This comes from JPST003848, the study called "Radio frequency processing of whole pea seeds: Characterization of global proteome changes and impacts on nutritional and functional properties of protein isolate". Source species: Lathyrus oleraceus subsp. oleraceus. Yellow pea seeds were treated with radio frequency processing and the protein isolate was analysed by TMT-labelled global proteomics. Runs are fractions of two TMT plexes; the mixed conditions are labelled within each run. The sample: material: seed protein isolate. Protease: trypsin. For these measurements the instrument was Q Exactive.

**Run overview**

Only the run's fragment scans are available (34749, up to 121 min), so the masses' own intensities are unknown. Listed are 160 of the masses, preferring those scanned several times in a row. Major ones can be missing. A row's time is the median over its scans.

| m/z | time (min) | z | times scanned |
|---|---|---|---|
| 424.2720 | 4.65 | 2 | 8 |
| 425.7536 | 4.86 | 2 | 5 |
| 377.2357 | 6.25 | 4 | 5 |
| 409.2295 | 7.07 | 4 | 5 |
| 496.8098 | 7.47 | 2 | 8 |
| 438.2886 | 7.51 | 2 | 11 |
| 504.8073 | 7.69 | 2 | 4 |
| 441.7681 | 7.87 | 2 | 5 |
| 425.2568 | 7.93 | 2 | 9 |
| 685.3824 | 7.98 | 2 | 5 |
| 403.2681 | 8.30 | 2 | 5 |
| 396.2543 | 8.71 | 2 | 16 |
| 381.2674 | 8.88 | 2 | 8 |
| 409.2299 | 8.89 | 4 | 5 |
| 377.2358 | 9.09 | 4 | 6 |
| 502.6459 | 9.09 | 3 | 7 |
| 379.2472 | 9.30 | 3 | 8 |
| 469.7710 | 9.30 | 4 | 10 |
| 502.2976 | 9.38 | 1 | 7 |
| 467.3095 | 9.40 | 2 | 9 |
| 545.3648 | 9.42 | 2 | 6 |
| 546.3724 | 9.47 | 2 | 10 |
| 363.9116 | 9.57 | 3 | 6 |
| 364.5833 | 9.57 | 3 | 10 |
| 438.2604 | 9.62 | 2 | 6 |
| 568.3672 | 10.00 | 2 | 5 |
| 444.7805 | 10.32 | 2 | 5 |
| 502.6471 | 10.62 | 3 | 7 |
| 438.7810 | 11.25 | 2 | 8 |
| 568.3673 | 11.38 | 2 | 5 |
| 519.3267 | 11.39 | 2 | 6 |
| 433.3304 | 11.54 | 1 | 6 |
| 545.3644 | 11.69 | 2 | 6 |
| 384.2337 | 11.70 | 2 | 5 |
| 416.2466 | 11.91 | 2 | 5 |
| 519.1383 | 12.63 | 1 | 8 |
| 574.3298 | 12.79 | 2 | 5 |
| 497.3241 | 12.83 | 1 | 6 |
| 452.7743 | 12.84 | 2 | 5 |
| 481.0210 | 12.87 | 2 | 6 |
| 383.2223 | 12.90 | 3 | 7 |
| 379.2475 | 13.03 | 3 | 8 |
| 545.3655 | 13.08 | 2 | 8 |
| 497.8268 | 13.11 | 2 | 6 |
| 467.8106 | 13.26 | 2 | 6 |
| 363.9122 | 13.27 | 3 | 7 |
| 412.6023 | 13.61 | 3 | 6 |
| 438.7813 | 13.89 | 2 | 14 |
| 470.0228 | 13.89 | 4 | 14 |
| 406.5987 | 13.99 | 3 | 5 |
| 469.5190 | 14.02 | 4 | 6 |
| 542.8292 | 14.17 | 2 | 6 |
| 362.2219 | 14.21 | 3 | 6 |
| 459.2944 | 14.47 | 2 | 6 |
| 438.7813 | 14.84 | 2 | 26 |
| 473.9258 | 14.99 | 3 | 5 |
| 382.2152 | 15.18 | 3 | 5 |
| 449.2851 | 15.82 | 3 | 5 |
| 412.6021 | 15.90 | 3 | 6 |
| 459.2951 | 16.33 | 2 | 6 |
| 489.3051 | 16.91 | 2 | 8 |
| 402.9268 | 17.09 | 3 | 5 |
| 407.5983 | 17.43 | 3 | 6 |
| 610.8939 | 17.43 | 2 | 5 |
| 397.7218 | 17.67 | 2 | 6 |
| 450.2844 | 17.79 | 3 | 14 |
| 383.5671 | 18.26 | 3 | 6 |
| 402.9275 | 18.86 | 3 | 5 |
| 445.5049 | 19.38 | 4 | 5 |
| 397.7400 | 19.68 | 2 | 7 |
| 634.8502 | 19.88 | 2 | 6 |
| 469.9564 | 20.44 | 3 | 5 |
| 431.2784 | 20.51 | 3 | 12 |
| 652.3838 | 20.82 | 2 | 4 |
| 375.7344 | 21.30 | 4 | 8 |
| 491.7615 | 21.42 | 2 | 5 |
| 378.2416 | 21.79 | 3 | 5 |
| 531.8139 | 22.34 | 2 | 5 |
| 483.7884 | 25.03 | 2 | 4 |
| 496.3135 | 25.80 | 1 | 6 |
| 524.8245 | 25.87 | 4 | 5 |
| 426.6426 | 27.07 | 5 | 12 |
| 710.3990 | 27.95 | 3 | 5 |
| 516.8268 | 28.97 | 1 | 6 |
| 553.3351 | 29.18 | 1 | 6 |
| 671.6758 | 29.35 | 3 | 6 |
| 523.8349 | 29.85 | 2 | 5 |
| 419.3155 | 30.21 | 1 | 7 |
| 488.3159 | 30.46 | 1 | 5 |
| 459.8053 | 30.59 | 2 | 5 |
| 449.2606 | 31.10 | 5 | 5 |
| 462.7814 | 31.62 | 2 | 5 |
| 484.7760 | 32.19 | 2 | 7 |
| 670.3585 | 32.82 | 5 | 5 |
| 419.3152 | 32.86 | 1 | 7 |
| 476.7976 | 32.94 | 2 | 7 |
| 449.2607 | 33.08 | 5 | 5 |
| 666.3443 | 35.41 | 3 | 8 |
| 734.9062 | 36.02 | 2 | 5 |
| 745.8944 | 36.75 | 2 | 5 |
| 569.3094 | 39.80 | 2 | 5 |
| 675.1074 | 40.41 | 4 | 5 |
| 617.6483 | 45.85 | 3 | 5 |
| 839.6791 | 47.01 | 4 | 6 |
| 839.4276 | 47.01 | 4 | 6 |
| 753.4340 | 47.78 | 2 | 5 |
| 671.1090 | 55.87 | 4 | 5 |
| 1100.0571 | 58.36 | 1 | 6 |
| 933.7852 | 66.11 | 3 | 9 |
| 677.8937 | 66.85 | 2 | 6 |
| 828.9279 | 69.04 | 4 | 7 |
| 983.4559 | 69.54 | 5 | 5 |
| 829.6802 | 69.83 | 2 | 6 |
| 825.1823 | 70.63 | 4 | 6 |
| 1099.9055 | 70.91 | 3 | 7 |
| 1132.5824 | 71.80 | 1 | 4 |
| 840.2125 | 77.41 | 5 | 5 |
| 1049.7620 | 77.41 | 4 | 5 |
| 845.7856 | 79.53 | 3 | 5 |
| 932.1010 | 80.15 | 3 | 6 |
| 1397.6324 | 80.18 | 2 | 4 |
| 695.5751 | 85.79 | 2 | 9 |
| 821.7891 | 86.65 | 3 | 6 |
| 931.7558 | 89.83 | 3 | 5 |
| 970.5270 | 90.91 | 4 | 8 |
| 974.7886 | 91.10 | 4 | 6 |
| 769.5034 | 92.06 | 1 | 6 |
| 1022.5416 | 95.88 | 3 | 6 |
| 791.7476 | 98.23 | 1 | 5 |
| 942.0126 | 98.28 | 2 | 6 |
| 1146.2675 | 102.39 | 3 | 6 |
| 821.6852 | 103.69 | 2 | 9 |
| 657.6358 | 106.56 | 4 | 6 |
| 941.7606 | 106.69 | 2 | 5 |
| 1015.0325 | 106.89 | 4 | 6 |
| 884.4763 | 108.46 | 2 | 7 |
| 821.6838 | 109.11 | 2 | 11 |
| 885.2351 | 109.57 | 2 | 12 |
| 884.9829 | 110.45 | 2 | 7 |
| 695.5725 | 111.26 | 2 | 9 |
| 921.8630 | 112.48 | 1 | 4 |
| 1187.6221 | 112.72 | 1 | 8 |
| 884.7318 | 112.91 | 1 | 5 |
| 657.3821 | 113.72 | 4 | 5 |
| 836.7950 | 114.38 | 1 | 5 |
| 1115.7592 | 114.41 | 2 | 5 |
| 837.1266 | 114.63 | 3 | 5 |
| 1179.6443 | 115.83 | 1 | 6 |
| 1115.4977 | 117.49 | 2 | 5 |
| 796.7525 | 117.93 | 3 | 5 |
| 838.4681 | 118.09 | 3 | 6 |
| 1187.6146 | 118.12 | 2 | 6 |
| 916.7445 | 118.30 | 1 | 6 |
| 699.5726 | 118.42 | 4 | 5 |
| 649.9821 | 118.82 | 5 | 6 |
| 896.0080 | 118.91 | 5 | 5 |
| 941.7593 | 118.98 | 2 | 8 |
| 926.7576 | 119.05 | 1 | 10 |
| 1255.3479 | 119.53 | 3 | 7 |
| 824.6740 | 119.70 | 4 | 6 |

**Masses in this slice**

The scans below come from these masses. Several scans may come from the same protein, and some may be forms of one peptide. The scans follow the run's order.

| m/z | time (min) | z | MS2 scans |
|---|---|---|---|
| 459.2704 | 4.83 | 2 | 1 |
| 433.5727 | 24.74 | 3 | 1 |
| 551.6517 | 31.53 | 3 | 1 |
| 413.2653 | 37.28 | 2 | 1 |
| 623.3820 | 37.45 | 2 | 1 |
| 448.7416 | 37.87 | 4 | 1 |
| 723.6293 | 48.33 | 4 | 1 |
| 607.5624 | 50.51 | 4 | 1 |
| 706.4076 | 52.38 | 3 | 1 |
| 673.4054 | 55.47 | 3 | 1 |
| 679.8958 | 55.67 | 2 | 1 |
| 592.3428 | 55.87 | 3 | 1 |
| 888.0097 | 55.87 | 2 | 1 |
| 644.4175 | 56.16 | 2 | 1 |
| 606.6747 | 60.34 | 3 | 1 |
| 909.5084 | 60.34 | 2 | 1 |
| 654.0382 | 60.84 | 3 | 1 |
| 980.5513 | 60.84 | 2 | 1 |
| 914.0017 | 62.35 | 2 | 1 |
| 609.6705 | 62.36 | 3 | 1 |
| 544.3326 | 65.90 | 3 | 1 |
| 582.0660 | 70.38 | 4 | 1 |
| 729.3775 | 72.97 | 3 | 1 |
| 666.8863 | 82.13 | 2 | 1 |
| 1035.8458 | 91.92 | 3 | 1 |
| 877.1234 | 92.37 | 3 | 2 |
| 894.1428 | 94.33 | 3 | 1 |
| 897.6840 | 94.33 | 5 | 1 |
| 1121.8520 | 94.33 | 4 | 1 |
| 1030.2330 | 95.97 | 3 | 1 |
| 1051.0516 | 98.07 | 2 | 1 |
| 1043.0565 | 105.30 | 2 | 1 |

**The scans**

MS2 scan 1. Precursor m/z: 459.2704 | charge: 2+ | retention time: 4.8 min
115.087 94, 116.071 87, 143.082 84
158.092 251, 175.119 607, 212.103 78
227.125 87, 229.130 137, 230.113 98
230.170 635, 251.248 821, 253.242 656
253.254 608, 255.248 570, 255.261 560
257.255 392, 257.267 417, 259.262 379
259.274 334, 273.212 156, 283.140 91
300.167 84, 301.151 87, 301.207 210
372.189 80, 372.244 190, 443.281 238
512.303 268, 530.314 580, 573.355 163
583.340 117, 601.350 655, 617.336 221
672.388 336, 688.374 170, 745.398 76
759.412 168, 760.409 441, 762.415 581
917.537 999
What each peak is: 175.119 is y1 | 617.336 is y7 | 301.207 is b1 | 372.244 is b2 | 443.281 is b3 | 530.314 is b4 | 601.350 is b5 | 672.388 is b6 | 158.092 is y1-NH3 | 229.130 is y2-NH3 | 300.167 is y3-NH3 | 512.303 is b4-H2O | 583.340 is b5-H2O | 273.212 is a1 | 573.355 is a5 | 917.537 is parent | 212.103 is internal AAS-H2O | 230.113 is internal AAS | 301.151 is internal AASA | 230.170 is cleaved tag
Rank 1: [+229.1629]-AAASAAAR
Conf.: 99%

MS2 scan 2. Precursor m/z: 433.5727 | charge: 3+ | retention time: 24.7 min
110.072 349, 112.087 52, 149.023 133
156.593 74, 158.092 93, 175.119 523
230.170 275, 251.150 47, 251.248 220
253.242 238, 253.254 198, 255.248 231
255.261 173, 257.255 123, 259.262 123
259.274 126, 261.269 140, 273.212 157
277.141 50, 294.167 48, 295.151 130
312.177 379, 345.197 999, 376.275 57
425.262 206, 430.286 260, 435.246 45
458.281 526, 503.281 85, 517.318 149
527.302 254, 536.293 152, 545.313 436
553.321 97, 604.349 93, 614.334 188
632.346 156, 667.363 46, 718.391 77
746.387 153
What each peak is: 175.119 is y1 | 312.177 is y2 | 156.593 is y2²⁺ | 425.262 is y3 | 553.321 is y4 | 667.363 is y5 | 345.197 is b1 | 458.281 is b2 | 545.313 is b3 | 632.346 is b4 | 746.387 is b5 | 158.092 is y1-NH3 | 294.167 is y2-H2O | 295.151 is y2-NH3 | 536.293 is y4-NH3 | 527.302 is b3-H2O | 614.334 is b4-H2O | 430.286 is a2 | 517.318 is a3 | 604.349 is a4 | 718.391 is a5 | 251.150 is internal LH | 110.072 is imm H | 112.087 is imm R-NH3 | 230.170 is cleaved tag
Rank 1: [+229.1629]-DLSSNQLHR
Conf.: 99%

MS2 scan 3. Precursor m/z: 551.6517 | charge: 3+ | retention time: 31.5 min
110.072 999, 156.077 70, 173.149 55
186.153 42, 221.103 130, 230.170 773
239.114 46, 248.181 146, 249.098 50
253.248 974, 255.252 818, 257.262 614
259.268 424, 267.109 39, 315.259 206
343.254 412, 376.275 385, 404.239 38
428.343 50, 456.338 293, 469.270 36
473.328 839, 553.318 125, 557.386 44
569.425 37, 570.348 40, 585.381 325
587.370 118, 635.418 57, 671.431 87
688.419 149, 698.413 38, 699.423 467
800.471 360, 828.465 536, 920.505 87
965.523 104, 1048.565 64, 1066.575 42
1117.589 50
What each peak is: 376.275 is y1 | 473.328 is y2 | 587.370 is y3 | 688.419 is y4 | 343.254 is b1 | 456.338 is b2 | 585.381 is b3 | 699.423 is b4 | 828.465 is b5 | 965.523 is b6 | 1066.575 is b7 | 570.348 is y3-NH3 | 404.239 is y5-H2O²⁺ | 1048.565 is b7-H2O | 315.259 is a1 | 428.343 is a2 | 557.386 is a3 | 671.431 is a4 | 800.471 is a5 | 221.103 is internal HT-H2O | 239.114 is internal HT | 249.098 is internal EH-H2O | 267.109 is internal EH | 110.072 is imm H | 230.170 is cleaved tag
Rank 1: [+229.1629]-IIENEHTNPK[+229.1629]
Conf.: 99%

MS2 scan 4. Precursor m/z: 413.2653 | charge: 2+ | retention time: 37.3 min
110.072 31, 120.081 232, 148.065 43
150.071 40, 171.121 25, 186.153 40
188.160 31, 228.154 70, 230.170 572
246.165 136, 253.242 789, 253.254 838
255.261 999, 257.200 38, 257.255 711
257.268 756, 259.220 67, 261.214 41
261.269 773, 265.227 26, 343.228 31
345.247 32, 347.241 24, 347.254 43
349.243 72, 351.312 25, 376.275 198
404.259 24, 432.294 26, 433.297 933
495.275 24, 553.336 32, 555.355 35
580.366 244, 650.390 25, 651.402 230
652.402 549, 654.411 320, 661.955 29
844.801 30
What each peak is: none made
Rank 1: unknown

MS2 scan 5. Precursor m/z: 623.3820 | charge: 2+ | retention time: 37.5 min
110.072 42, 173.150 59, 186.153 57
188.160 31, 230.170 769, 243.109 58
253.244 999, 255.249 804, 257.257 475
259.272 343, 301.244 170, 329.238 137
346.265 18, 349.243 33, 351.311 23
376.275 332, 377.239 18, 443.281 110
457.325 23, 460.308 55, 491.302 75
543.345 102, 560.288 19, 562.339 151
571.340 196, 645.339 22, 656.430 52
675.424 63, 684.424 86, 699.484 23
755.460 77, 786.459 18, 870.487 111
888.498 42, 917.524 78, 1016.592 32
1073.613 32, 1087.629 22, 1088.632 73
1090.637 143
What each peak is: 376.275 is y1 | 491.302 is y2 | 562.339 is y3 | 675.424 is y4 | 917.524 is y6 | 329.238 is b1 | 443.281 is b2 | 571.340 is b3 | 684.424 is b4 | 755.460 is b5 | 870.487 is b6 | 786.459 is y5-NH3 | 301.244 is a1 | 543.345 is a3 | 656.430 is a4 | 230.170 is cleaved tag
Rank 1: [+229.1629]-VNQIADK[+229.1629]
Conf.: 99%

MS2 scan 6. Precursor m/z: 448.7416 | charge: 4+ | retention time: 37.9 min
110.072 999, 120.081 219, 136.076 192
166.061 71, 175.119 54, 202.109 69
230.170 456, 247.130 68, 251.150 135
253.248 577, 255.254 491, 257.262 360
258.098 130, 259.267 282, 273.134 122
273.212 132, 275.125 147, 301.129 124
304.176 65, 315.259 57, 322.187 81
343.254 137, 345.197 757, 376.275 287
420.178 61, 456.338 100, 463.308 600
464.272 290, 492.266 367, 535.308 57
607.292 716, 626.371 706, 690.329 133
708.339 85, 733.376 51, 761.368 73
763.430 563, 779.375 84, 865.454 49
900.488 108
What each peak is: 376.275 is y1 | 463.308 is y2 | 626.371 is y3 | 763.430 is y4 | 900.488 is y5 | 345.197 is b1 | 492.266 is b2 | 607.292 is b3 | 708.339 is b4 | 779.375 is b5 | 690.329 is b4-H2O | 761.368 is b5-H2O | 464.272 is a2 | 247.130 is internal HH-CO | 251.150 is internal IH | 273.134 is internal HY-CO | 275.125 is internal HH | 301.129 is internal HY | 322.187 is internal AIH | 110.072 is imm H | 120.081 is imm F | 136.076 is imm Y | 230.170 is cleaved tag
Rank 1: [+229.1629]-DFDTAIHHYSK[+229.1629]
Conf.: 99%

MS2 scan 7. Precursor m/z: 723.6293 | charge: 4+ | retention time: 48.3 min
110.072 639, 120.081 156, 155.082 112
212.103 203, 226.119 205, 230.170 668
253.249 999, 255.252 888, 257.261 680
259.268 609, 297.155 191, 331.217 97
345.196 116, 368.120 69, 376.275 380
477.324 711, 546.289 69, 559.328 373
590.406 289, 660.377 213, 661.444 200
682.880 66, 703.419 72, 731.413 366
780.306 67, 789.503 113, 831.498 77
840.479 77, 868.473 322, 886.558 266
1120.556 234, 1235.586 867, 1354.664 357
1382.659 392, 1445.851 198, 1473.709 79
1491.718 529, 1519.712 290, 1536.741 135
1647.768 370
What each peak is: 376.275 is y1 | 477.324 is y2 | 590.406 is y3 | 661.444 is y4 | 789.503 is y6 | 886.558 is y7 | 331.217 is b1 | 559.328 is b3 | 660.377 is b4 | 731.413 is b5 | 868.473 is b6 | 1120.556 is b8 | 1235.586 is b9 | 1382.659 is b10 | 1519.712 is b11 | 1647.768 is b12 | 703.419 is a5 | 840.479 is a6 | 1354.664 is a10 | 1491.718 is a11 | 155.082 is internal PG | 212.103 is internal PN | 226.119 is internal QP | 297.155 is internal PGAA | 368.120 is internal HDD | 110.072 is imm H | 120.081 is imm F | 230.170 is cleaved tag
Rank 1: [+229.1629]-TLDTAHHDDFHQPNFPGAAITK[+229.1629]
Conf.: 99%

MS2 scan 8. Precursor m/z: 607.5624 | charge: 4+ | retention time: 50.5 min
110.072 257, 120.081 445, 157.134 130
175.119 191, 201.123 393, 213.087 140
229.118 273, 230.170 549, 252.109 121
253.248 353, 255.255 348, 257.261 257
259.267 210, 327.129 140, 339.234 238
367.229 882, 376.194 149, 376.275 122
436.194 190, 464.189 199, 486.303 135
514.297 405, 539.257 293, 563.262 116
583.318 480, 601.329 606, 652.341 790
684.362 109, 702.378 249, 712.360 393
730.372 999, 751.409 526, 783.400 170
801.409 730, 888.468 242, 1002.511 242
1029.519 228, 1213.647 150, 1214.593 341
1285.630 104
What each peak is: 175.119 is y1 | 376.194 is y3 | 539.257 is y4 | 652.341 is y5 | 751.409 is y6 | 888.468 is y7 | 1002.511 is y8 | 1214.593 is y10 | 1285.630 is y11 | 367.229 is b1 | 514.297 is b2 | 601.329 is b3 | 730.372 is b4 | 801.409 is b5 | 1029.519 is b7 | 1213.647 is b9 | 583.318 is b3-H2O | 712.360 is b4-H2O | 783.400 is b5-H2O | 339.234 is a1 | 486.303 is a2 | 702.378 is a4 | 201.123 is internal ID-CO | 213.087 is internal PD | 229.118 is internal ID | 252.109 is internal NH | 327.129 is internal PDN | 464.189 is internal PDNH | 110.072 is imm H | 120.081 is imm F | 230.170 is cleaved tag
Rank 1: [+229.1629]-HFSEAIDLAPDNHVLYSNR
Conf.: 99%

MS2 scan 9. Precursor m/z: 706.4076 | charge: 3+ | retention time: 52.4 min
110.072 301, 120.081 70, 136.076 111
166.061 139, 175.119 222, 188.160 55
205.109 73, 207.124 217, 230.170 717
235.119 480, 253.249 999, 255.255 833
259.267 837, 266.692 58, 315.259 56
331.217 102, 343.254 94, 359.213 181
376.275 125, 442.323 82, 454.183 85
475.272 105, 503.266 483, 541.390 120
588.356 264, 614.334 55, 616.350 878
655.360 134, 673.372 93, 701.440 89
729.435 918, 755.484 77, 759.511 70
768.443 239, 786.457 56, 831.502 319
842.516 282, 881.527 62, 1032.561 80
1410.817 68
What each peak is: 175.119 is y1 | 266.692 is y2²⁺ | 1032.561 is y8 | 343.254 is b1 | 442.323 is b2 | 541.390 is b3 | 755.484 is b5 | 842.516 is b6 | 315.259 is a1 | 230.170 is cleaved tag
Rank 1: [+229.1629]-IVVVDSELPGSGSDK[+229.1629]R isolated at M+1
Conf.: 90%

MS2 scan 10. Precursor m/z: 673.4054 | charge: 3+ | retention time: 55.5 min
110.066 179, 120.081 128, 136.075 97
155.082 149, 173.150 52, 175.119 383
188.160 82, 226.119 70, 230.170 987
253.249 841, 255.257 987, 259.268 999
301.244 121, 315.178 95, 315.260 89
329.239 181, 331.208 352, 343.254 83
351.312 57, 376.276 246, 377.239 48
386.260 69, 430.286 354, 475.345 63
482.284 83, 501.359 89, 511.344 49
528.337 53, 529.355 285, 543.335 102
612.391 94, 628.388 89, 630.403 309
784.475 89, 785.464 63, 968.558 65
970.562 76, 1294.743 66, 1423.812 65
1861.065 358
What each peak is: 376.276 is y1 | 343.254 is b1 | 543.335 is b3 | 785.464 is b5 | 315.260 is a1 | 230.170 is cleaved tag
Rank 1: [+229.1629]-LAELEEK[+229.1629]ELEK[+229.1629]
Conf.: 90%

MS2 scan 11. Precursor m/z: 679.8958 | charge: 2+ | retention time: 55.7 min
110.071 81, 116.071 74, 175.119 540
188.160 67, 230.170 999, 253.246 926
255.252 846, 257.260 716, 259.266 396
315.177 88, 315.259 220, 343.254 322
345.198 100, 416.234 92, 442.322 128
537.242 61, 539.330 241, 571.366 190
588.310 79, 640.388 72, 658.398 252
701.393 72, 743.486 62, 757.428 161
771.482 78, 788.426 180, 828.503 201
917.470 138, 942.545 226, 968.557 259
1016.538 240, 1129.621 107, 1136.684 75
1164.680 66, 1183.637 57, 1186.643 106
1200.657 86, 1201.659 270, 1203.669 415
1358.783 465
What each peak is: 175.119 is y1 | 588.310 is y5 | 701.393 is y6 | 788.426 is y7 | 917.470 is y8 | 1016.538 is y9 | 343.254 is b1 | 442.322 is b2 | 571.366 is b3 | 658.398 is b4 | 771.482 is b5 | 828.503 is b6 | 942.545 is b7 | 640.388 is b4-H2O | 315.259 is a1 | 743.486 is a5 | 1358.783 is parent | 230.170 is cleaved tag
Rank 1: [+229.1629]-LVESLGNLER
Conf.: 99%

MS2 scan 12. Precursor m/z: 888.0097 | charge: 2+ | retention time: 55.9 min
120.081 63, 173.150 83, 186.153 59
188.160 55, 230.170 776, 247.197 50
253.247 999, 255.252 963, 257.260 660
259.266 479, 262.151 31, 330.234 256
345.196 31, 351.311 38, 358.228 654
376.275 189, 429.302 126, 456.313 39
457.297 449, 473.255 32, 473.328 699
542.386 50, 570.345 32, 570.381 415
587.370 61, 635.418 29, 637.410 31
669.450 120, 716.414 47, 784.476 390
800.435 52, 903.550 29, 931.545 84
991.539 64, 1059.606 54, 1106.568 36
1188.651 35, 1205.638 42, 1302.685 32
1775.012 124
What each peak is: 376.275 is y1 | 473.328 is y2 | 587.370 is y3 | 716.414 is y4 | 991.539 is y6 | 1106.568 is y7 | 1205.638 is y8 | 358.228 is b1 | 457.297 is b2 | 570.381 is b3 | 669.450 is b4 | 784.476 is b5 | 931.545 is b6 | 1059.606 is b7 | 1188.651 is b8 | 1302.685 is b9 | 570.345 is y3-NH3 | 330.234 is a1 | 429.302 is a2 | 542.386 is a3 | 903.550 is a6 | 1775.012 is parent | 120.081 is imm F | 230.170 is cleaved tag
Rank 1: [+229.1629]-QVLVDFQENPK[+229.1629]
Conf.: 99%

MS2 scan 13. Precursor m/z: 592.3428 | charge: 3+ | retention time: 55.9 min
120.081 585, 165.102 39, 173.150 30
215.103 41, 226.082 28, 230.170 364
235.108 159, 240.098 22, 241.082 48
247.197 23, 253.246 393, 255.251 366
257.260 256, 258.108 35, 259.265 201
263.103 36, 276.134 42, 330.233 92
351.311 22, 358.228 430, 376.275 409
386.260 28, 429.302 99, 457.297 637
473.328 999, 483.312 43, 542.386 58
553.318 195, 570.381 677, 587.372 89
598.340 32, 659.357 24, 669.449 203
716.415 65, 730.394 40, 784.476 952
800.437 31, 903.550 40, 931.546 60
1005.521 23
The same neutral mass as scan 12, at another charge and at about the same time. Recurring here: scan 12's b3, b4, b5, b6, y1, y2, y3 and y4.
What each peak is: 376.275 is y1 | 473.328 is y2 | 587.372 is y3 | 716.415 is y4 | 358.228 is b1 | 457.297 is b2 | 570.381 is b3 | 669.449 is b4 | 784.476 is b5 | 931.546 is b6 | 330.233 is a1 | 429.302 is a2 | 542.386 is a3 | 903.550 is a6 | 215.103 is internal VD | 235.108 is internal DF-CO | 240.098 is internal QE-H2O | 258.108 is internal QE | 263.103 is internal DF | 276.134 is internal FQ | 120.081 is imm F | 230.170 is cleaved tag
Rank 1: [+229.1629]-QVLVDFQENPK[+229.1629]
Conf.: 99%

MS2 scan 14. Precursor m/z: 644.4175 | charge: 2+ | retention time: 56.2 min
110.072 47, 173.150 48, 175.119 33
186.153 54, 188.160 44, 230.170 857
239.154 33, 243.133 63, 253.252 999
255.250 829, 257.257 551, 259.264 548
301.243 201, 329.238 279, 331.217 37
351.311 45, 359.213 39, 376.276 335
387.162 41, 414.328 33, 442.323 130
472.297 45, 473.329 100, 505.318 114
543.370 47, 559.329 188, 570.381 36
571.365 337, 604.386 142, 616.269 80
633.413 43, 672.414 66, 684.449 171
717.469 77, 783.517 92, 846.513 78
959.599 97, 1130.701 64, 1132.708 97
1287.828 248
What each peak is: 376.276 is y1 | 505.318 is y2 | 604.386 is y3 | 717.469 is y4 | 846.513 is y5 | 959.599 is y6 | 329.238 is b1 | 442.323 is b2 | 571.365 is b3 | 684.449 is b4 | 783.517 is b5 | 301.243 is a1 | 414.328 is a2 | 543.370 is a3 | 1287.828 is parent | 230.170 is cleaved tag
Rank 1: [+229.1629]-VIEIVEK[+229.1629]
Conf.: 50%
Runners-up: [+229.1629]-VIELVEK[+229.1629] (confidence 50%)
Mass alone cannot separate the I and L versions.

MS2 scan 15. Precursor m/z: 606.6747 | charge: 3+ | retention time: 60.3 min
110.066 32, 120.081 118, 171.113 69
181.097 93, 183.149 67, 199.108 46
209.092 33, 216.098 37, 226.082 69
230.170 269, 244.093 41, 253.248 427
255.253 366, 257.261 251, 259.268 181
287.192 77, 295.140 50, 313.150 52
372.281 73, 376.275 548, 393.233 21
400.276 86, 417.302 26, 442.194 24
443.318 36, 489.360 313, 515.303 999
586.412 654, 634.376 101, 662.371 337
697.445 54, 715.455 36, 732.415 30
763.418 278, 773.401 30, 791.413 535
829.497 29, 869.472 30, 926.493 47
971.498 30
What each peak is: 376.275 is y1 | 489.360 is y2 | 586.412 is y3 | 715.455 is y4 | 829.497 is y5 | 287.192 is b1 | 400.276 is b2 | 515.303 is b3 | 662.371 is b4 | 791.413 is b5 | 697.445 is y4-H2O | 773.401 is b5-H2O | 971.498 is b7-H2O | 372.281 is a2 | 634.376 is a4 | 763.418 is a5 | 171.113 is internal PT-CO | 181.097 is internal PT-H2O | 199.108 is internal PT | 216.098 is internal TN | 226.082 is internal NE-H2O | 244.093 is internal NE | 295.140 is internal PTN-H2O | 313.150 is internal PTN | 442.194 is internal EPTN | 120.081 is imm F | 230.170 is cleaved tag
Rank 1: [+229.1629]-GLDFEPTNEPLK[+229.1629]
Conf.: 99%

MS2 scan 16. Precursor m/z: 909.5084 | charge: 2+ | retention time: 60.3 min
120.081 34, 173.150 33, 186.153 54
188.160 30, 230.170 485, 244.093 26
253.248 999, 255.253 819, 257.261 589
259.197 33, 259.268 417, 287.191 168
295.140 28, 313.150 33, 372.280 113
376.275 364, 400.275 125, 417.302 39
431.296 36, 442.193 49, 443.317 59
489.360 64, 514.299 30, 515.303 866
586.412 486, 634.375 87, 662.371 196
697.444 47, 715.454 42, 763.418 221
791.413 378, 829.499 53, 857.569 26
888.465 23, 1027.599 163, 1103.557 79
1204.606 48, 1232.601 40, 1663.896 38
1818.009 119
Same neutral mass as scan 15, at another charge and at about the same time. Shared peaks include that scan's b3, b4, b5, y1, y2, y3, y4 and y5.
What each peak is: 376.275 is y1 | 489.360 is y2 | 586.412 is y3 | 715.454 is y4 | 829.499 is y5 | 1027.599 is y7 | 514.299 is y7²⁺ | 287.191 is b1 | 400.275 is b2 | 515.303 is b3 | 662.371 is b4 | 791.413 is b5 | 888.465 is b6 | 1103.557 is b8 | 1232.601 is b9 | 697.444 is y4-H2O | 259.197 is a1 | 372.280 is a2 | 634.375 is a4 | 763.418 is a5 | 1204.606 is a9 | 1818.009 is parent | 244.093 is internal NE | 295.140 is internal PTN-H2O | 313.150 is internal PTN | 442.193 is internal EPTN | 120.081 is imm F | 230.170 is cleaved tag
Rank 1: [+229.1629]-GLDFEPTNEPLK[+229.1629]
Conf.: 99%

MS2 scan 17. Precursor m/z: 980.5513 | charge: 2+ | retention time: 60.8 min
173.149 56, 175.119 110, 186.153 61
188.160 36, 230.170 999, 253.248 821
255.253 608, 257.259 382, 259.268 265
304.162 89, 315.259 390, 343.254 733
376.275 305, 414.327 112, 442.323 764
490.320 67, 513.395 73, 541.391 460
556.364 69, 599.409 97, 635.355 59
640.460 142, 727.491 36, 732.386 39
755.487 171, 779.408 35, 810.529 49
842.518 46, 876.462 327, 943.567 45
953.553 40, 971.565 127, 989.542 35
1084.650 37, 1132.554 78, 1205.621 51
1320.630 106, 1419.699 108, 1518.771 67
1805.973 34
What each peak is: 376.275 is y1 | 635.355 is y4 | 779.408 is y6 | 876.462 is y7 | 989.542 is y8 | 1205.621 is y10 | 1518.771 is y13 | 343.254 is b1 | 442.323 is b2 | 541.391 is b3 | 640.460 is b4 | 755.487 is b5 | 842.518 is b6 | 971.565 is b7 | 1084.650 is b8 | 953.553 is b7-H2O | 315.259 is a1 | 414.327 is a2 | 513.395 is a3 | 727.491 is a5 | 943.567 is a7 | 230.170 is cleaved tag
Rank 1: [+229.1629]-IVVVDSELPGSGSDK[+229.1629]
Conf.: 99%

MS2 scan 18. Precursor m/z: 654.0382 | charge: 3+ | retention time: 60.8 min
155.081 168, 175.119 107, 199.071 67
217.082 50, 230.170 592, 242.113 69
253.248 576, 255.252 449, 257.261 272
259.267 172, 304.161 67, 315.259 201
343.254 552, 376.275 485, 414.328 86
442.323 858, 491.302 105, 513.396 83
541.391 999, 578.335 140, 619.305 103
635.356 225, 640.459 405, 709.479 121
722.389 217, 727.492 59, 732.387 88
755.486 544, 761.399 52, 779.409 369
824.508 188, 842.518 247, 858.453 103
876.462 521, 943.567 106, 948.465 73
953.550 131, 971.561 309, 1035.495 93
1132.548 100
The same neutral mass as scan 17, at another charge and at about the same time. Shared peaks include scan 17's b4, b5, b6, b7, y1, y4, y6 and y7.
What each peak is: 376.275 is y1 | 491.302 is y2 | 578.335 is y3 | 635.356 is y4 | 722.389 is y5 | 779.409 is y6 | 876.462 is y7 | 343.254 is b1 | 442.323 is b2 | 541.391 is b3 | 640.459 is b4 | 755.486 is b5 | 842.518 is b6 | 971.561 is b7 | 761.399 is y6-H2O | 858.453 is y7-H2O | 824.508 is b6-H2O | 953.550 is b7-H2O | 315.259 is a1 | 414.328 is a2 | 513.396 is a3 | 727.492 is a5 | 943.567 is a7 | 155.081 is internal PG | 199.071 is internal SE-H2O | 217.082 is internal SE | 242.113 is internal PGS | 230.170 is cleaved tag
Rank 1: [+229.1629]-IVVVDSELPGSGSDK[+229.1629]
Conf.: 99%

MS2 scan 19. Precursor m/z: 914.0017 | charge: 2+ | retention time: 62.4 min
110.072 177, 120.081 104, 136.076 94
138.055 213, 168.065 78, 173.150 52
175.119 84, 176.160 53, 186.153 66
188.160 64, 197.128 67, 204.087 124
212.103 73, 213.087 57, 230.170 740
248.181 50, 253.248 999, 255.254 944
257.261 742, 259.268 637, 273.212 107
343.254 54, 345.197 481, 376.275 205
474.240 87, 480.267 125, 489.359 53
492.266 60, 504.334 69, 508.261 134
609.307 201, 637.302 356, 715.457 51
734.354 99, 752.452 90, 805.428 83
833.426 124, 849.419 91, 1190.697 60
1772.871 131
What each peak is: 376.275 is y1 | 504.334 is y2 | 752.452 is y4 | 1190.697 is y8 | 345.197 is b1 | 508.261 is b2 | 637.302 is b3 | 734.354 is b4 | 833.426 is b5 | 480.267 is a2 | 609.307 is a3 | 805.428 is a5 | 120.081 is imm F | 136.076 is imm Y | 230.170 is cleaved tag
Rank 1: [+229.1629]-DYEPVIETFQK[+229.1629]
Conf.: 99%

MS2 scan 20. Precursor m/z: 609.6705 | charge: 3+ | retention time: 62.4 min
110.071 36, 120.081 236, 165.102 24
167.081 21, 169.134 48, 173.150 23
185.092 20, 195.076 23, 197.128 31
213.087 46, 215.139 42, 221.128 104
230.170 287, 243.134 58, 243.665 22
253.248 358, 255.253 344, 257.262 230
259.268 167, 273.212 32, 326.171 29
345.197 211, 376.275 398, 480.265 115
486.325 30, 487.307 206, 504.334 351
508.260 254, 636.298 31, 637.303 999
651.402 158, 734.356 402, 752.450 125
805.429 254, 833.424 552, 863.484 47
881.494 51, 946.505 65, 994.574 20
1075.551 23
The same neutral mass as scan 19, in a different charge state and at about the same time. The peaks in common include that scan's b1, b2, b3, b4, b5, y1, y2 and y4.
What each peak is: 376.275 is y1 | 504.334 is y2 | 651.402 is y3 | 752.450 is y4 | 881.494 is y5 | 994.574 is y6 | 345.197 is b1 | 508.260 is b2 | 637.303 is b3 | 734.356 is b4 | 833.424 is b5 | 946.505 is b6 | 1075.551 is b7 | 486.325 is y2-H2O | 487.307 is y2-NH3 | 863.484 is y5-H2O | 480.265 is a2 | 805.429 is a5 | 169.134 is internal PV-CO | 197.128 is internal PV | 215.139 is internal IE-CO | 243.134 is internal IE | 326.171 is internal EPV | 120.081 is imm F | 230.170 is cleaved tag
Rank 1: [+229.1629]-DYEPVIETFQK[+229.1629]
Conf.: 99%

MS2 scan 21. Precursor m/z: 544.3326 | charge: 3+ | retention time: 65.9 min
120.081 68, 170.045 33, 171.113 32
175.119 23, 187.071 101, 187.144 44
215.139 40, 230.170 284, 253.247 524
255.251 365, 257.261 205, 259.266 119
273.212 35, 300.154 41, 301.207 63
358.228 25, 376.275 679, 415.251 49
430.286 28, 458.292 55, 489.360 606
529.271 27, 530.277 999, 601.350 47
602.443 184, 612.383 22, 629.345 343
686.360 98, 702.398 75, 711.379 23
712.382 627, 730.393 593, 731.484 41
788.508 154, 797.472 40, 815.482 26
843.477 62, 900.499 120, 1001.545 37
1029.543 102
What each peak is: 376.275 is y1 | 489.360 is y2 | 602.443 is y3 | 731.484 is y4 | 788.508 is y5 | 301.207 is b1 | 358.228 is b2 | 415.251 is b3 | 530.277 is b4 | 629.345 is b5 | 730.393 is b6 | 843.477 is b7 | 900.499 is b8 | 1029.543 is b9 | 712.382 is b6-H2O | 273.212 is a1 | 601.350 is a5 | 702.398 is a6 | 815.482 is a7 | 1001.545 is a9 | 171.113 is internal LG | 187.071 is internal GE | 187.144 is internal TL-CO | 215.139 is internal TL | 300.154 is internal LGE | 230.170 is cleaved tag
Rank 1: [+229.1629]-AGGDVTLGELLK[+229.1629]
Conf.: 99%

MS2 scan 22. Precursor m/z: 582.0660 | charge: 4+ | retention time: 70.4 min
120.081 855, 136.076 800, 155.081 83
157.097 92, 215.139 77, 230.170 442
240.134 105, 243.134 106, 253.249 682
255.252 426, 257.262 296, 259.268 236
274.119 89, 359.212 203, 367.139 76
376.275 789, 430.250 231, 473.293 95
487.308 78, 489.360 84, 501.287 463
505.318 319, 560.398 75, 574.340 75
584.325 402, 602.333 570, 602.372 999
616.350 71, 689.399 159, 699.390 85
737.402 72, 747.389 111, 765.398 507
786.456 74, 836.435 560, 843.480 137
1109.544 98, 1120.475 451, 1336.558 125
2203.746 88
What each peak is: 376.275 is y1 | 505.318 is y2 | 602.372 is y3 | 689.399 is y4 | 786.456 is y5 | 843.480 is y6 | 359.212 is b1 | 430.250 is b2 | 501.287 is b3 | 602.333 is b4 | 765.398 is b5 | 836.435 is b6 | 487.308 is y2-H2O | 584.325 is b4-H2O | 747.389 is b5-H2O | 1109.544 is b9-H2O | 473.293 is a3 | 574.340 is a4 | 737.402 is a5 | 155.081 is internal GP | 215.139 is internal LE-CO | 243.134 is internal LE | 120.081 is imm F | 136.076 is imm Y | 230.170 is cleaved tag
Rank 1: [+229.1629]-EAATYAFGSILEGPSPEK[+229.1629]
Conf.: 99%

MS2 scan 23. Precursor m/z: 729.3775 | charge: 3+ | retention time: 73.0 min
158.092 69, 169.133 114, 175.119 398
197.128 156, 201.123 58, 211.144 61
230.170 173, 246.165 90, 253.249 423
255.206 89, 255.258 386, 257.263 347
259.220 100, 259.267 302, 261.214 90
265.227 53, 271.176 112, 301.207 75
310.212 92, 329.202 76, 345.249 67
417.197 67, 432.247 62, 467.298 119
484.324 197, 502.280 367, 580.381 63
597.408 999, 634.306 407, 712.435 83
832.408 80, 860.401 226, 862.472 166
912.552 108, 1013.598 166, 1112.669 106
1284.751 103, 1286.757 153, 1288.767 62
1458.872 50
What each peak is: 175.119 is y1 | 502.280 is y4 | 301.207 is b1 | 432.247 is b2 | 634.306 is b4 | 860.401 is b6 | 158.092 is y1-NH3 | 832.408 is a6 | 230.170 is cleaved tag
Rank 1: [+229.1629]-AMSDPEIQNILQDPVMR
Conf.: 90%

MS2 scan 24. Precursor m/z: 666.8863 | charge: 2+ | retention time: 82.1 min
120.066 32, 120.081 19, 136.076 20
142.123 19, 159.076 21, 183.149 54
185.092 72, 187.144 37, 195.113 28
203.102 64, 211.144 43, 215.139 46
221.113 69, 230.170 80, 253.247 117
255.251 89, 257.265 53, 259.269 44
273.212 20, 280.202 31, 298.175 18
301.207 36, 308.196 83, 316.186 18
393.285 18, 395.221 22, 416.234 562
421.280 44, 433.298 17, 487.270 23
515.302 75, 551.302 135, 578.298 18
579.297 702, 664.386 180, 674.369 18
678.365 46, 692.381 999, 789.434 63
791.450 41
What each peak is: 120.066 is y1 | 221.113 is y2 | 301.207 is b1 | 416.234 is b2 | 579.297 is b3 | 692.381 is b4 | 789.434 is b5 | 203.102 is y2-H2O | 316.186 is y3-H2O | 674.369 is b4-H2O | 273.212 is a1 | 551.302 is a3 | 664.386 is a4 | 183.149 is internal LP-CO | 187.144 is internal LT-CO | 195.113 is internal PP | 211.144 is internal LP | 215.139 is internal LT | 308.196 is internal LPP | 421.280 is internal LPPI | 136.076 is imm Y | 230.170 is cleaved tag
Rank 1: [+229.1629]-ADYLPPILTT
Conf.: 99%

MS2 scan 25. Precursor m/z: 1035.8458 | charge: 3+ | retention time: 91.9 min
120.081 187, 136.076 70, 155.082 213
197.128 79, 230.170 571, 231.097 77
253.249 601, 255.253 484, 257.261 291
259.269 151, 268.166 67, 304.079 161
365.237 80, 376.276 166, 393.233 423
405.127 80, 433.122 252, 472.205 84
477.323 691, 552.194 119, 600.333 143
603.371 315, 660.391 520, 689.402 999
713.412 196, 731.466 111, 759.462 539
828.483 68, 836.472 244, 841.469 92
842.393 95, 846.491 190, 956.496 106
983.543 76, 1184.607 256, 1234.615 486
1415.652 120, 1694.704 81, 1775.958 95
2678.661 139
What each peak is: 376.276 is y1 | 477.323 is y2 | 689.402 is y4 | 836.472 is y5 | 983.543 is y6 | 1415.652 is y10 | 393.233 is b1 | 603.371 is b3 | 660.391 is b4 | 759.462 is b5 | 846.491 is b6 | 1234.615 is b10 | 828.483 is b6-H2O | 365.237 is a1 | 731.466 is a5 | 155.082 is internal PG | 231.097 is internal TE | 268.166 is internal PIG | 304.079 is internal PGC[+45.9877] | 433.122 is internal PGC[+45.9877]E | 120.081 is imm F | 136.076 is imm Y | 230.170 is cleaved tag
Rank 1: [+229.1629]-YPIGVSSEGDITELPGC[+45.9877]EFFPDTK[+229.1629]
Conf.: 90%

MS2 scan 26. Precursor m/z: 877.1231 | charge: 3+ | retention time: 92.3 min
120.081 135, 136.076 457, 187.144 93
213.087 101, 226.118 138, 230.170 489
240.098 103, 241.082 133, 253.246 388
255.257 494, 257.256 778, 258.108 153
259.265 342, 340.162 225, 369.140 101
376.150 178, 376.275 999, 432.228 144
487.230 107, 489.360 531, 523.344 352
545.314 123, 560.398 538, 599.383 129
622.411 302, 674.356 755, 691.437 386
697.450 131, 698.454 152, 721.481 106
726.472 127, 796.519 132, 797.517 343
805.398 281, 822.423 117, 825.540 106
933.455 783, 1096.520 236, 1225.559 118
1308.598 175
What each peak is: 376.275 is y1 | 489.360 is y2 | 560.398 is y3 | 691.437 is y4 | 432.228 is b2 | 545.314 is b3 | 674.356 is b4 | 805.398 is b5 | 933.455 is b6 | 1096.520 is b7 | 1225.559 is b8 | 1308.598 is b9-H2O | 240.098 is internal QE-H2O | 258.108 is internal QE | 136.076 is imm Y | 230.170 is cleaved tag
Rank 1: [+229.1629]-SDLEMQYETLQEELMALK[+229.1629]
Conf.: 99%

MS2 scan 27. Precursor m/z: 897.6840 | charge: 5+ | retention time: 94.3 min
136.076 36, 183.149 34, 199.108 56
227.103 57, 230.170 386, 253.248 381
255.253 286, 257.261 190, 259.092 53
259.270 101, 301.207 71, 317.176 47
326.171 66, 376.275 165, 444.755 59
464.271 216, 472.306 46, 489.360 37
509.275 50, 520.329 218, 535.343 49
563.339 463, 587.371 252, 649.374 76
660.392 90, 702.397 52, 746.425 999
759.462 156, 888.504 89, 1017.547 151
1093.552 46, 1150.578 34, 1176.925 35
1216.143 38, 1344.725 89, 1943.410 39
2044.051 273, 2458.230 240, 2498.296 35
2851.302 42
What each peak is: 376.275 is y1 | 520.329 is y3 | 649.374 is y4 | 746.425 is y5 | 301.207 is b1 | 464.271 is b2 | 563.339 is b3 | 660.392 is b4 | 759.462 is b5 | 888.504 is b6 | 1017.547 is b7 | 1344.725 is b10 | 2044.051 is b16 | 2458.230 is b19 | 535.343 is a3 | 199.108 is internal PE-CO | 227.103 is internal PE | 259.092 is internal EE | 326.171 is internal PVE | 472.306 is internal K[+229.1629]N | 136.076 is imm Y | 230.170 is cleaved tag
Rank 1: [+229.1629]-AYVPVEEVLDGEEIDRWVEILDEEK[+229.1629]NPIPEGSK[+229.1629]
Conf.: 90%

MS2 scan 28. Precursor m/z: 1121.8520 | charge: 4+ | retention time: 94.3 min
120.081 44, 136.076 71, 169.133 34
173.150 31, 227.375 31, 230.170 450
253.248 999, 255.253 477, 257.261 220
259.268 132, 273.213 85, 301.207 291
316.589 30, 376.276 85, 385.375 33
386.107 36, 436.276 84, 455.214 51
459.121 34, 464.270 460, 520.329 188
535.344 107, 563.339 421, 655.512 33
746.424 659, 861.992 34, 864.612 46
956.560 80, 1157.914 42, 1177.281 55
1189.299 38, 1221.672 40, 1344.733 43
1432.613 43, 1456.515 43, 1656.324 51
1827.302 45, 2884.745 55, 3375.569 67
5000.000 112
Same neutral mass as scan 27, at another charge and at about the same time. Shared peaks include scan 27's b1, b2, b3, b10, y1, y3 and y5.
What each peak is: 376.276 is y1 | 520.329 is y3 | 746.424 is y5 | 956.560 is y7 | 301.207 is b1 | 464.270 is b2 | 563.339 is b3 | 1344.733 is b10 | 273.213 is a1 | 436.276 is a2 | 535.344 is a3 | 455.214 is internal PVEE | 136.076 is imm Y | 230.170 is cleaved tag
Rank 1: [+229.1629]-AYVPVEEVLDGEEIDRWVEILDEEK[+229.1629]NPIPEGSK[+229.1629]
Conf.: 90%

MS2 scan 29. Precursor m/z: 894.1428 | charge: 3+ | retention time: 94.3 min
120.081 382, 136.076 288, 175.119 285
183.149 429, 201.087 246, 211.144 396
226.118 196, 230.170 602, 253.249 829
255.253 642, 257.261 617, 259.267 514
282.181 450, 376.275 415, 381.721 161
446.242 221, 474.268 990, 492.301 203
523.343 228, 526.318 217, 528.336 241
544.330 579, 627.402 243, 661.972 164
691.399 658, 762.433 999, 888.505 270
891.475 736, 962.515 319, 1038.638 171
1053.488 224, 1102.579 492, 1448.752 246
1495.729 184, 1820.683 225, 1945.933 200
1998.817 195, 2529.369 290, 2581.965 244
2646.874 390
What each peak is: 175.119 is y1 | 474.268 is y4 | 1053.488 is y9 | 544.330 is b3 | 691.399 is b4 | 762.433 is b5 | 891.475 is b6 | 962.515 is b7 | 526.318 is b3-H2O | 1102.579 is b9-H2O | 183.149 is internal LP-CO | 201.087 is internal AE | 211.144 is internal LP | 282.181 is internal PLA | 120.081 is imm F | 136.076 is imm Y | 230.170 is cleaved tag
Rank 1: [+229.1629]-NLSFAEAASLPLAIETAYDGLER
Conf.: 90%

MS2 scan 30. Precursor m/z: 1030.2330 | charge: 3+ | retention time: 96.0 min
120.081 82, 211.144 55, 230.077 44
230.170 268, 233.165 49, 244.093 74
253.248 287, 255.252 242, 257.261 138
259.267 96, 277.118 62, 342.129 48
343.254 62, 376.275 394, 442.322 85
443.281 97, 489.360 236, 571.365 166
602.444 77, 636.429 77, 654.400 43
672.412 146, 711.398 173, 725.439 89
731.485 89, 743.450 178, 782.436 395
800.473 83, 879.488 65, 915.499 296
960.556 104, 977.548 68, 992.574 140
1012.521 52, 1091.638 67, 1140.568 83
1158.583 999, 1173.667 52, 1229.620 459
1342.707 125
What each peak is: 376.275 is y1 | 489.360 is y2 | 602.444 is y3 | 731.485 is y4 | 960.556 is y6 | 1173.667 is y8 | 343.254 is b1 | 442.322 is b2 | 571.365 is b3 | 672.412 is b4 | 743.450 is b5 | 800.473 is b6 | 915.499 is b7 | 1158.583 is b9 | 1229.620 is b10 | 1342.707 is b11 | 654.400 is b4-H2O | 725.439 is b5-H2O | 1012.521 is b8-NH3 | 1140.568 is b9-H2O | 230.077 is internal DN | 244.093 is internal NE | 277.118 is internal FE | 120.081 is imm F | 230.170 is cleaved tag
Rank 1: [+229.1629]-IVETAGDNEALLFEALNVNDEILK[+229.1629]
Conf.: 99%

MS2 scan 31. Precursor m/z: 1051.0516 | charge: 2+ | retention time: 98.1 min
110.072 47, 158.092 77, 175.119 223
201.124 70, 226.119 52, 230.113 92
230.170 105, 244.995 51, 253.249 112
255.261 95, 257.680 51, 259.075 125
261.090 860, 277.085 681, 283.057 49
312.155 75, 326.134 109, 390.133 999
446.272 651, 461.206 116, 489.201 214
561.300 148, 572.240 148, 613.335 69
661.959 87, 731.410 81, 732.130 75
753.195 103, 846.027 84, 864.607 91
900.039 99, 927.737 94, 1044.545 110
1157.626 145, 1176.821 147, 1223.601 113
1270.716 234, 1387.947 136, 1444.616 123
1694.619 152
What each peak is: 175.119 is y1 | 446.272 is y4 | 561.300 is y5 | 731.410 is y7 | 1044.545 is y10 | 1157.626 is y11 | 1270.716 is y12 | 261.090 is b2 | 390.133 is b3 | 489.201 is b4 | 158.092 is y1-NH3 | 326.134 is b3-CH4SO | 572.240 is b5-H2O | 461.206 is a4 | 201.124 is internal VT | 230.113 is internal TQ | 259.075 is internal M[+15.9949]E-H2O | 277.085 is internal M[+15.9949]E
Rank 1: [+42.0106]-AM[+15.9949]EVTQILLNAQAVDASLR
Conf.: 99%

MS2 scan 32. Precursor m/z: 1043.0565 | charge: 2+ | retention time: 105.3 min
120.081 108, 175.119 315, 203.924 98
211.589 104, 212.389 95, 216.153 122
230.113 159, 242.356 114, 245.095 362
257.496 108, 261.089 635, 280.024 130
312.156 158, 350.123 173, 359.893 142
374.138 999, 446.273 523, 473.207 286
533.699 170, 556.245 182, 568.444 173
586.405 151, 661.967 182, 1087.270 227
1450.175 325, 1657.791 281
Relative to scan 31, the neutral mass is about 15.99 Da lighter. Recurring here: that scan's y1 and y4. Shifted by that mass: that scan's b2 to 245.095, b3 to 374.138, b4 to 473.207.
What each peak is: 175.119 is y1 | 446.273 is y4 | 245.095 is b2 | 374.138 is b3 | 473.207 is b4 | 556.245 is b5-H2O | 230.113 is internal TQ | 261.089 is internal ME
Rank 1: [+42.0106]-AMEVTQILLNAQAVDASLR
Conf.: 90%

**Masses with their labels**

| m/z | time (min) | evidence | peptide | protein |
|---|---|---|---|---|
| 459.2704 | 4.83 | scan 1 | [+229.1629]-AAASAAAR | Hsp70-Hsp90 organizing protein 2 (A0A9D4YIN8) |
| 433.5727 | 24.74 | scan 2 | [+229.1629]-DLSSNQLHR | Importin subunit beta-1 (A0A9D4ZUS0) |
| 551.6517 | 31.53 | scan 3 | [+229.1629]-IIENEHTNPK[+229.1629] | Phospholipase D (A0A9D5A072) |
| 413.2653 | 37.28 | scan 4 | unknown | - |
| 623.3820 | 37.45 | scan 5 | [+229.1629]-VNQIADK[+229.1629] | Phospholipase D (A0A9D5A072) |
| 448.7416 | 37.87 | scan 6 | [+229.1629]-DFDTAIHHYSK[+229.1629] | Hsp70-Hsp90 organizing protein 2 (A0A9D4YIN8) |
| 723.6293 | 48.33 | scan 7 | [+229.1629]-TLDTAHHDDFHQPNFPGAAITK[+229.1629] | Phospholipase D (A0A9D5A072) |
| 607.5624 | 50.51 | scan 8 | [+229.1629]-HFSEAIDLAPDNHVLYSNR | Hsp70-Hsp90 organizing protein 2 (A0A9D4YIN8) |
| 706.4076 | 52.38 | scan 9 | [+229.1629]-IVVVDSELPGSGSDK[+229.1629]R isolated at M+1 | Phospholipase D (A0A9D5A072) |
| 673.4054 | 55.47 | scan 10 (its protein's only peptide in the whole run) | [+229.1629]-LAELEEK[+229.1629]ELEK[+229.1629] | Coiled-coil domain-containing protein (A0A9D5ABG0) (rests on one peptide) |
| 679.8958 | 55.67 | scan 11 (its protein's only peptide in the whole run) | [+229.1629]-LVESLGNLER | Acetylornithine deacetylase (A0A9D4YHB1) (rests on one peptide) |
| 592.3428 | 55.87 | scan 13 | [+229.1629]-QVLVDFQENPK[+229.1629] | Hsp70-Hsp90 organizing protein 2 (A0A9D4YIN8) |
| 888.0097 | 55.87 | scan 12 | [+229.1629]-QVLVDFQENPK[+229.1629] | Hsp70-Hsp90 organizing protein 2 (A0A9D4YIN8) |
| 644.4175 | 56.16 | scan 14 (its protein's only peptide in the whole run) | [+229.1629]-VIEIVEK[+229.1629] (I or L uncertain) | THIF-type NAD/FAD binding fold domain-containing protein (A0A9D4WT99) (rests on one peptide) |
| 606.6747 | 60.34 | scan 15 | [+229.1629]-GLDFEPTNEPLK[+229.1629] | Hsp70-Hsp90 organizing protein 2 (A0A9D4YIN8) |
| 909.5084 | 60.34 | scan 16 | [+229.1629]-GLDFEPTNEPLK[+229.1629] | Hsp70-Hsp90 organizing protein 2 (A0A9D4YIN8) |
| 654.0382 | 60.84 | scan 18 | [+229.1629]-IVVVDSELPGSGSDK[+229.1629] | Phospholipase D (A0A9D5A072) |
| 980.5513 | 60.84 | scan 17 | [+229.1629]-IVVVDSELPGSGSDK[+229.1629] | Phospholipase D (A0A9D5A072) |
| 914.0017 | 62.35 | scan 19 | [+229.1629]-DYEPVIETFQK[+229.1629] | Hsp70-Hsp90 organizing protein 2 (A0A9D4YIN8) |
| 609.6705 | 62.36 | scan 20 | [+229.1629]-DYEPVIETFQK[+229.1629] | Hsp70-Hsp90 organizing protein 2 (A0A9D4YIN8) |
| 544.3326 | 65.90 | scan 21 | [+229.1629]-AGGDVTLGELLK[+229.1629] | Phospholipase D (A0A9D5A072) |
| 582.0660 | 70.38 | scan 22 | [+229.1629]-EAATYAFGSILEGPSPEK[+229.1629] | Importin subunit beta-1 (A0A9D4ZUS0) |
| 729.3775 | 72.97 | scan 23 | [+229.1629]-AMSDPEIQNILQDPVMR | Hsp70-Hsp90 organizing protein 2 (A0A9D4YIN8) |
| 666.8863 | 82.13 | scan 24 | [+229.1629]-ADYLPPILTT | Phospholipase D (A0A9D5A072) |
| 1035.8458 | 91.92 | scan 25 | [+229.1629]-YPIGVSSEGDITELPGC[+45.9877]EFFPDTK[+229.1629] | Phospholipase D (A0A9D5A072) |
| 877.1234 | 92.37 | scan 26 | [+229.1629]-SDLEMQYETLQEELMALK[+229.1629] | KRT9 of Homo sapiens (or a close relative), a contaminant |
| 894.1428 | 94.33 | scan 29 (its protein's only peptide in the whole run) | [+229.1629]-NLSFAEAASLPLAIETAYDGLER | Enoyl reductase (ER) domain-containing protein (A0A9D5B1W8) (rests on one peptide) |
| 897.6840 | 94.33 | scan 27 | [+229.1629]-AYVPVEEVLDGEEIDRWVEILDEEK[+229.1629]NPIPEGSK[+229.1629] | Phospholipase D (A0A9D5A072) |
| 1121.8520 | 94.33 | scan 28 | [+229.1629]-AYVPVEEVLDGEEIDRWVEILDEEK[+229.1629]NPIPEGSK[+229.1629] | Phospholipase D (A0A9D5A072) |
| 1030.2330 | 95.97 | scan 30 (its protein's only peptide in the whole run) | [+229.1629]-IVETAGDNEALLFEALNVNDEILK[+229.1629] | TOM1-like protein 2 (A0A9D4YIG7) (rests on one peptide) |
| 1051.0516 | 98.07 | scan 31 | [+42.0106]-AM[+15.9949]EVTQILLNAQAVDASLR | Importin subunit beta-1 (A0A9D4ZUS0) |
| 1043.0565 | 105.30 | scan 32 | [+42.0106]-AMEVTQILLNAQAVDASLR | Importin subunit beta-1 (A0A9D4ZUS0) |

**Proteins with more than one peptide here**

- Scans 1, 6, 8, 12, 13, 15, 16, 19, 20 and 23: 7 peptides of Hsp70-Hsp90 organizing protein 2 (KIW84_025240, A0A9D4YIN8). These scans cover residues 24-42, 96-107, 116-123, 267-277, 346-356 and 526-553 of its 580 residues.
- Scans 2, 22, 31 and 32: 3 peptides of Importin subunit beta-1 (KIW84_070679, A0A9D4ZUS0). These scans cover residues 2-20, 385-402 and 697-705 of its 873 residues.
- Scans 3, 5, 7, 9, 17, 18, 21, 24, 25, 27 and 28: 9 peptides of Phospholipase D (KIW84_077038, A0A9D5A072). These scans cover residues 66-75, 109-141, 248-259, 335-350, 376-397, 742-748, 769-792 and 800-809 of its 809 residues.